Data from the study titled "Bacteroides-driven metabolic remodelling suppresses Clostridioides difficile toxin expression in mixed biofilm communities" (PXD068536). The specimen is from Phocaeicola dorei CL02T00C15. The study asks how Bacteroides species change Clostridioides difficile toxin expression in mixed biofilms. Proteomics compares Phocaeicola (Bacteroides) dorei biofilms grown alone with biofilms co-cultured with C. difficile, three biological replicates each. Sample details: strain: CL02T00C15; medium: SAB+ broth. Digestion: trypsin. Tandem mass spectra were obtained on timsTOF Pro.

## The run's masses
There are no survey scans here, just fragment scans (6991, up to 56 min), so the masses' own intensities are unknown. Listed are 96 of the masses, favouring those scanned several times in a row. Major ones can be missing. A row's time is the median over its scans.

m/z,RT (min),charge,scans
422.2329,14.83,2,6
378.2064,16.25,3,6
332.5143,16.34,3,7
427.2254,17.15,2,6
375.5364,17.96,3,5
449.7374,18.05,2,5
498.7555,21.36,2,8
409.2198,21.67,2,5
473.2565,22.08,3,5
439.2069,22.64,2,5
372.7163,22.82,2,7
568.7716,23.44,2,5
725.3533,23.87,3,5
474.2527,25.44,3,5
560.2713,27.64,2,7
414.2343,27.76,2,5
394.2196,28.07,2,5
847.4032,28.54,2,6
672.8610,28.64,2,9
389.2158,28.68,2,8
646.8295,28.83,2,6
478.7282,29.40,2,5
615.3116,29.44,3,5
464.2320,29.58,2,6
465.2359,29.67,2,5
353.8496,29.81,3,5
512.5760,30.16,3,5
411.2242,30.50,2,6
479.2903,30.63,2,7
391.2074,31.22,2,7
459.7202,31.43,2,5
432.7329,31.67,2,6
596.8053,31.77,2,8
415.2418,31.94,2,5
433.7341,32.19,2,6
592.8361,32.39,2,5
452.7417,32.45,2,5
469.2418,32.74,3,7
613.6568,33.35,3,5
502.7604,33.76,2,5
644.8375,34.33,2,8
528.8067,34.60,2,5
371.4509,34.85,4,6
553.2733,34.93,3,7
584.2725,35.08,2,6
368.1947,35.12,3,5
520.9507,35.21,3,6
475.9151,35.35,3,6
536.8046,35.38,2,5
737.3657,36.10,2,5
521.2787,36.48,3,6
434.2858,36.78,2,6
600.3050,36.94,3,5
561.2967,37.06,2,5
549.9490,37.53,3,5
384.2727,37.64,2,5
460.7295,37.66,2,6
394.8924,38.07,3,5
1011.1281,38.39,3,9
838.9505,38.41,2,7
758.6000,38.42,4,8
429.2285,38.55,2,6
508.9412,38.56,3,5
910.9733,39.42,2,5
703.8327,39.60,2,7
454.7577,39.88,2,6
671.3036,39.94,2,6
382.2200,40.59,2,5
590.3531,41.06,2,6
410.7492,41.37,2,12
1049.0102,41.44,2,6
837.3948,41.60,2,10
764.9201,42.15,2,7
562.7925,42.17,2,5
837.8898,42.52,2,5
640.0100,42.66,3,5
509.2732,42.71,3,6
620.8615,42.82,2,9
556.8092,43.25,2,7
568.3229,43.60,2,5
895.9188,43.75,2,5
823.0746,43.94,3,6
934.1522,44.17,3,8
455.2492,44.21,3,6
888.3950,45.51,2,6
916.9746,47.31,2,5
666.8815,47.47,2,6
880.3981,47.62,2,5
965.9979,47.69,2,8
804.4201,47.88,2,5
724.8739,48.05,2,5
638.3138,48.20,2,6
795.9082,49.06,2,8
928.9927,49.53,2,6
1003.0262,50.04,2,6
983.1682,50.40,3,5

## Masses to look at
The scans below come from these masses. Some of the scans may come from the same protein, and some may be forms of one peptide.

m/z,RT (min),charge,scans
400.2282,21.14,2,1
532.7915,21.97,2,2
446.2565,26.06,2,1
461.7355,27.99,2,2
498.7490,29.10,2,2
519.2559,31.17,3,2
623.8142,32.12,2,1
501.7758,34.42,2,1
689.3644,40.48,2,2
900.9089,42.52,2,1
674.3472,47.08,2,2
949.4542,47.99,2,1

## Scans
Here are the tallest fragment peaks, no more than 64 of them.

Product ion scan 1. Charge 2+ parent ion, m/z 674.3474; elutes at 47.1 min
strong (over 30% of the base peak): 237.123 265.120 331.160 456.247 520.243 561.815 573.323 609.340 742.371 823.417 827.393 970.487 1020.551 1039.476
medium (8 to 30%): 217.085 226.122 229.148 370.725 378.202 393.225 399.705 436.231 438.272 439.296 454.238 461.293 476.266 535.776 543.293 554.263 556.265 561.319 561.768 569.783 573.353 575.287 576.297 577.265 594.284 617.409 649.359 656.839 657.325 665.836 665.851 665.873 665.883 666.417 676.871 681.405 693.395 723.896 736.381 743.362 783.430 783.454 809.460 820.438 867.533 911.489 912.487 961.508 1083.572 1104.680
Fragment assignments: 476.27: y4; 573.32: y5 +P; 736.38: y6 +Y; 823.42: y7 +S; 970.49: y8 +F; 1083.57: y9 +I; 265.12: b2 +TY; 378.20: b3 +I; 594.28: b5-H2O; 237.12: a2; 665.84: precursor-NH3 2+
Likeliest peptide: TYIFSYPLTDK
Assignment confidence: high

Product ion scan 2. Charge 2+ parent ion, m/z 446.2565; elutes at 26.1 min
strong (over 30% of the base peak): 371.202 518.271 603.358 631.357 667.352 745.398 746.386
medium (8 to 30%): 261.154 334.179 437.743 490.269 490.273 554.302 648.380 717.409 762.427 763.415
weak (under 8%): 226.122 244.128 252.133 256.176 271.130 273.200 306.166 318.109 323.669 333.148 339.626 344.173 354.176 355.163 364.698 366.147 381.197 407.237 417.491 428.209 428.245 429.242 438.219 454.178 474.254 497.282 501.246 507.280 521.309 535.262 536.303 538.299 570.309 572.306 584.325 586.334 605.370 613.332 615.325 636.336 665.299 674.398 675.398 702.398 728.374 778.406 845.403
Fragment assignments: 261.15: y2 +NK; 521.31: y4 +FI; 636.34: y5 +D; 256.18: b2 +RV; 371.20: b3 +D; 518.27: b4 +F; 631.36: b5 +I; 745.40: b6 +N; 244.13: y2-NH3; 354.18: b3-NH3; 501.25: b4-NH3; 728.37: b6-NH3; 490.27: a4; 603.36: a5; 437.74: precursor-NH3 2+
Likeliest peptide: RVDFINK
Assignment confidence: high

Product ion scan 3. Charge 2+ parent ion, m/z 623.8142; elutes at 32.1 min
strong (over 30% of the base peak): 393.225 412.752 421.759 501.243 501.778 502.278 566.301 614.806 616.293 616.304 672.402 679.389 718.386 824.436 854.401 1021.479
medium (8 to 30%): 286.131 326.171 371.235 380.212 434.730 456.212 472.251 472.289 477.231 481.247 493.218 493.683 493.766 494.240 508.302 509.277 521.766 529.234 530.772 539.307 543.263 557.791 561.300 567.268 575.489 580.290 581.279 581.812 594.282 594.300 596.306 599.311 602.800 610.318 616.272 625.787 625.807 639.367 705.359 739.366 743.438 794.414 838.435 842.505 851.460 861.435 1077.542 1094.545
Fragment assignments: 393.23: y3 +FAR; 718.39: y6 +PLD; 501.78: y8 2+ +QR; 566.30: y9 2+ +E; 529.23: b4; 739.37: b6 +PL; 854.40: b7 +D; 501.24: b8 2+ +F; 557.79: y9-NH3 2+; 614.81: precursor-H2O 2+; 326.17: int(PLD); 502.28: y8 2+ isotope
Likeliest peptide: DEQRPLDFAR
Assignment confidence: high

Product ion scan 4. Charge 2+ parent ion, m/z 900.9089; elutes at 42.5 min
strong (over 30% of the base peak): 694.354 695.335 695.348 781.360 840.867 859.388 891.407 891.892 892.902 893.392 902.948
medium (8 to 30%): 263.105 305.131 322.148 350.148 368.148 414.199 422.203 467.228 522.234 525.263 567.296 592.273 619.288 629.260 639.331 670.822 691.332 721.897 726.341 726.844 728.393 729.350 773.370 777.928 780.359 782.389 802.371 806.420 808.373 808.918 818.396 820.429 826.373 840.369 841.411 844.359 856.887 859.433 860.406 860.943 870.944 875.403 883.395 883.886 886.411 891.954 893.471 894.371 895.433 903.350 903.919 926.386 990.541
Fragment assignments: 467.23: y3 +YER; 694.35: y5 +NI; 726.34: y13 2+; 350.15: b2 +WY; 522.23: b4 +AT; 891.89: precursor-H2O 2+; 726.84: y13 2+ isotope
Likeliest peptide: WYATGDNDAINIYER
Assignment confidence: fairly high

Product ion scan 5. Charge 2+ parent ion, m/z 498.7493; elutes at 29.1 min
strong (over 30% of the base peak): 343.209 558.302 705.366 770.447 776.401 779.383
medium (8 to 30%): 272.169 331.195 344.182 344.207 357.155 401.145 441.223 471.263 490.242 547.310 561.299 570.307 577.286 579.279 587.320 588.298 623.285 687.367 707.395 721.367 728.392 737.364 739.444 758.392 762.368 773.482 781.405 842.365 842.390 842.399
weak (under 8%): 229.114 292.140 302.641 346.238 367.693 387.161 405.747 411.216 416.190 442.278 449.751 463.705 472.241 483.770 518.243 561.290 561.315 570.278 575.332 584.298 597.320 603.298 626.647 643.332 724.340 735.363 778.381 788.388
Fragment assignments: 343.21: y3 +PAR; 471.26: y4 +Q; 558.30: y5 +S; 705.37: y6 +F; 776.40: y7 +A; 687.37: y6-H2O; 344.18: y6-H2O 2+; 758.39: y7-H2O; 490.24: precursor-NH3 2+
Likeliest peptide: GYAFSQPAR
Assignment confidence: high

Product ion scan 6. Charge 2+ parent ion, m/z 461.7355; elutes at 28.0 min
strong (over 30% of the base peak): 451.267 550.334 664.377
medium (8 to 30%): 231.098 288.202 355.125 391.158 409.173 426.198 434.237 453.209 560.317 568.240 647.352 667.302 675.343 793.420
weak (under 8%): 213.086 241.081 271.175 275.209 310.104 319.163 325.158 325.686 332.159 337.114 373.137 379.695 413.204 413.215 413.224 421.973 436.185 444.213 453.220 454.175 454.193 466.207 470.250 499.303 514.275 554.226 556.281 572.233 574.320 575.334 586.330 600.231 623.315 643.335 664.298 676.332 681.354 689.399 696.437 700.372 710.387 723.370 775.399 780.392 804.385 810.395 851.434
Fragment assignments: 288.20: y2 +LR; 451.27: y3 +Y; 550.33: y4 +V; 664.38: y5 +N; 793.42: y6 +E; 373.14: b3 +EEN; 271.18: y2-NH3; 434.24: y3-NH3; 647.35: y5-NH3; 241.08: b2-H2O; 355.13: b3-H2O; 454.19: b4-H2O; 231.10: a2; 453.22: precursor-NH3 2+
Likeliest peptide: EENVYLR
Assignment confidence: high

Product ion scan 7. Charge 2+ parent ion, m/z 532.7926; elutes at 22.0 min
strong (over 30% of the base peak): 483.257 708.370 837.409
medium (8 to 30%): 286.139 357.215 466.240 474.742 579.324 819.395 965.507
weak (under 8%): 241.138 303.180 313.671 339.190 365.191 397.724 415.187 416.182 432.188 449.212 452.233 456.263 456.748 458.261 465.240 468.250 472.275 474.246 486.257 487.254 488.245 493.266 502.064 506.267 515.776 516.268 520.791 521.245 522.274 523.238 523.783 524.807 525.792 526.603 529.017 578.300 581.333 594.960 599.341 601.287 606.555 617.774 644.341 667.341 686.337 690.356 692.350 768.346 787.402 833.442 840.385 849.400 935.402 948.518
Fragment assignments: 303.18: y2 +QR; 466.24: y3 +Y; 579.32: y4 +L; 708.37: y5 +E; 837.41: y6 +E; 965.51: y7 +K; 483.26: y7 2+; 357.22: b3 +VKE; 486.26: b4 +E; 599.34: b5 +L; 449.21: y3-NH3; 690.36: y5-H2O; 819.40: y6-H2O; 474.25: y7-H2O 2+; 474.74: y7-NH3 2+; 468.25: b4-H2O; 581.33: b5-H2O; 458.26: a4; 523.78: precursor-H2O 2+
Likeliest peptide: VKEELYQR
Assignment confidence: high

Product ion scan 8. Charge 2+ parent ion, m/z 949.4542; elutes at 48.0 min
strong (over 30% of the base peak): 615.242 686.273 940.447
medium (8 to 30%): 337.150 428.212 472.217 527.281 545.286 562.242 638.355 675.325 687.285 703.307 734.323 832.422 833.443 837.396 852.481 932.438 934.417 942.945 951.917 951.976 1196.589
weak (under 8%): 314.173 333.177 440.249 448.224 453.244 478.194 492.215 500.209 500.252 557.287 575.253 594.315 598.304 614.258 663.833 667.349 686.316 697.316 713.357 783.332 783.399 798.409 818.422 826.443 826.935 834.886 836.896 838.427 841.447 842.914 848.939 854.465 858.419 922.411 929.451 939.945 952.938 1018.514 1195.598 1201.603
Fragment assignments: 333.18: y3 +GEK; 562.24: y5 +DN; 675.33: y6 +L; 1195.60: y10; 598.30: y10 2+; 836.90: y14 2+; 703.31: b6; 337.15: b3-NH3; 500.21: b4-NH3; 614.26: b5-H2O; 615.24: b5-NH3; 686.27: b6-NH3; 783.33: b7-NH3; 940.45: precursor-H2O 2+; 478.19: int(QYDA)
Likeliest peptide: QPQYDAPYFILDNGEK
Assignment confidence: fairly high

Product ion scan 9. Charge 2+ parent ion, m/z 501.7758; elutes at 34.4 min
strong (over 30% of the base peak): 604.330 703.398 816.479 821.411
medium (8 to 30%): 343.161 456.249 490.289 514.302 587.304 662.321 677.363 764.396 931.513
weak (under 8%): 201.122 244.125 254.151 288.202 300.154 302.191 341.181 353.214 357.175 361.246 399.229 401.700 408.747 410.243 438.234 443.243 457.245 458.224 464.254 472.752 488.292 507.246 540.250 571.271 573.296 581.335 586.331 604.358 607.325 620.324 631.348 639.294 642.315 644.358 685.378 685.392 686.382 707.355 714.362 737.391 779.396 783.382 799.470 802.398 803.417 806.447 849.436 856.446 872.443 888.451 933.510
Fragment assignments: 361.25: y3 +ITK; 490.29: y4 +E; 604.33: y5 +N; 703.40: y6 +V; 816.48: y7 +I; 408.75: y7 2+; 931.51: y8 +D; 300.15: b3 +ADI; 399.23: b4 +V; 642.32: b6 +NE; 856.45: b8 +IT; 586.33: y5-H2O; 587.30: y5-NH3; 685.39: y6-H2O; 686.38: y6-NH3; 799.47: y7-NH3; 457.25: y8-H2O 2+; 737.39: b7-H2O; 343.16: int(VNE); 456.25: int(IVNE); 458.22: int(NEIT)
Likeliest peptide: ADIVNEITK
Assignment confidence: high

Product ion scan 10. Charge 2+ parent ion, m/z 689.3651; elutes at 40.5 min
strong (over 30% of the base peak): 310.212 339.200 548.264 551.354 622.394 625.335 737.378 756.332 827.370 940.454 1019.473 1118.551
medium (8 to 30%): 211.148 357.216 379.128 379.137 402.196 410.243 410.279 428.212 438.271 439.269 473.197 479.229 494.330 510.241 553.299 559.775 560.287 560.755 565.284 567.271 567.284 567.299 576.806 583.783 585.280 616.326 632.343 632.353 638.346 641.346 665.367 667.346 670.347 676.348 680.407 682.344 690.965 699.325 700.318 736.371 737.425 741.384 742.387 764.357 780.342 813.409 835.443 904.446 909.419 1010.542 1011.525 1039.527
Fragment assignments: 479.23: y5; 756.33: y8 +GGY; 827.37: y9 +A; 940.45: y10 +I; 1039.53: y11 +V; 576.81: y12 2+ +I; 625.34: y13 2+ +P; 339.20: b4; 438.27: b5 +V; 551.35: b6 +I; 622.39: b7 +A; 616.33: y13-H2O 2+; 410.28: a5; 310.21: int(PIV); 494.33: int(PIVIA)
Likeliest peptide: GAPIVIAGGYGMGSK
Assignment confidence: high

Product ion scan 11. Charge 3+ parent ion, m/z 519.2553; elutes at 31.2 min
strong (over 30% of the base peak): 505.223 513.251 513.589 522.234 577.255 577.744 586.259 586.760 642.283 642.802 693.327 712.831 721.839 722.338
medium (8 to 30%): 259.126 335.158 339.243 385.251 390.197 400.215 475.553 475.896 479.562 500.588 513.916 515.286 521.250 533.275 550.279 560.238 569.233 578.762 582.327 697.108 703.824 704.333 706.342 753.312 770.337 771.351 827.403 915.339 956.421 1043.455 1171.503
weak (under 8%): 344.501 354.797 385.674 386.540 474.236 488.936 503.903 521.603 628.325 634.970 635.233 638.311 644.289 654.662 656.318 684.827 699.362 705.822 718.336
Fragment assignments: 390.20: y4; 505.22: y5 +D; 642.28: y6 +H; 770.34: y7 +Q; 385.67: y7 2+; 956.42: y8 +W; 1043.46: y9 +S; 522.23: y9 2+; 1171.50: y10 +Q; 586.26: y10 2+; 642.80: y11 2+ +L; 693.33: y12 2+ +T; 721.84: y13 2+ +G; 385.25: b4; 259.13: y2-NH3; 753.31: y7-NH3; 577.26: y10-H2O 2+; 577.74: y10-NH3 2+; 712.83: y13-H2O 2+; 582.33: b6-H2O; 513.25: precursor-H2O 3+; 513.59: precursor-NH3 3+; 586.76: y10 2+ isotope; 722.34: y13 2+ isotope
Likeliest peptide: LGTLQSWQHDGGEK
Assignment confidence: high

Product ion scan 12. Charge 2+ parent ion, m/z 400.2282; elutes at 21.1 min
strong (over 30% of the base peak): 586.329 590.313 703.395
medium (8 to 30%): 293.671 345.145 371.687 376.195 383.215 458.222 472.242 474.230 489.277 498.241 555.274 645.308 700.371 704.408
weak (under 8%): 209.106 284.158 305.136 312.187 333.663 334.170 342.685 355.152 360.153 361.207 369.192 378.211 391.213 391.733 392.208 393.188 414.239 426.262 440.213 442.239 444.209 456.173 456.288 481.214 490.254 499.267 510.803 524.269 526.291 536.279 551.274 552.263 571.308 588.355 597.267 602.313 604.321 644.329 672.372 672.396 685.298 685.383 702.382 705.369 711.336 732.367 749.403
Fragment assignments: 376.20: y3 +SNR; 489.28: y4 +I; 586.33: y5 +P; 293.67: y5 2+; 700.37: y6 +N
Likeliest peptide: VNPISNR
Assignment confidence: fairly high

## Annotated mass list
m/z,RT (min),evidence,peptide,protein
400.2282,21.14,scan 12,VNPISNR,rpsC
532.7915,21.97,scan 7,VKEELYQR,Peptidyl-prolyl cis-trans isomerase (A0AAX2R8H4)
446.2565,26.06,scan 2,RVDFINK,Peptidyl-prolyl cis-trans isomerase (A0AAX2R8H4)
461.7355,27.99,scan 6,EENVYLR,HU family DNA-binding protein (A0A076IQ92)
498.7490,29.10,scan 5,GYAFSQPAR,Quinoprotein amine dehydrogenase (A0AB35CBF7)
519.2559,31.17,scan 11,LGTLQSWQHDGGEK,Quinoprotein amine dehydrogenase (A0AB35CBF7)
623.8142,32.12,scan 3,DEQRPLDFAR,Peptidyl-prolyl cis-trans isomerase (A0AAX2R8H4)
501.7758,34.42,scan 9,ADIVNEITK,HU family DNA-binding protein (A0A076IQ92)
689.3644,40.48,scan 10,GAPIVIAGGYGMGSK,Electron transfer flavoprotein subunit alpha/FixB family protein (A0A4Q5HL30)
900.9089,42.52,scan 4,WYATGDNDAINIYER,Quinoprotein amine dehydrogenase (A0AB35CBF7)
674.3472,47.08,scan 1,TYIFSYPLTDK,NigD-like protein (A0A4Q5HYI8)
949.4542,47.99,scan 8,QPQYDAPYFILDNGEK,NigD-like protein (A0A4Q5HYI8)

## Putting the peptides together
- Scans 1 and 8: 2 peptides of NigD-like protein (F2Y51_05070, A0A4Q5HYI8). These scans cover residues 45-60 and 220-230 of its 244 residues.
- Scans 2, 3 and 7: 3 peptides of Peptidyl-prolyl cis-trans isomerase (E1J06_18245, A0AAX2R8H4). These scans cover residues 239-248 and 260-274 of its 290 residues.
- Scans 4, 5 and 11: 3 peptides of Quinoprotein amine dehydrogenase (KSU80_19615, A0AB35CBF7). These scans cover residues 109-122, 289-303 and 317-325 of its 358 residues.
- Scans 6 and 9: 2 peptides of HU family DNA-binding protein (CE91St7_45080, A0A076IQ92). These scans cover residues 4-12 and 39-45 of its 91 residues.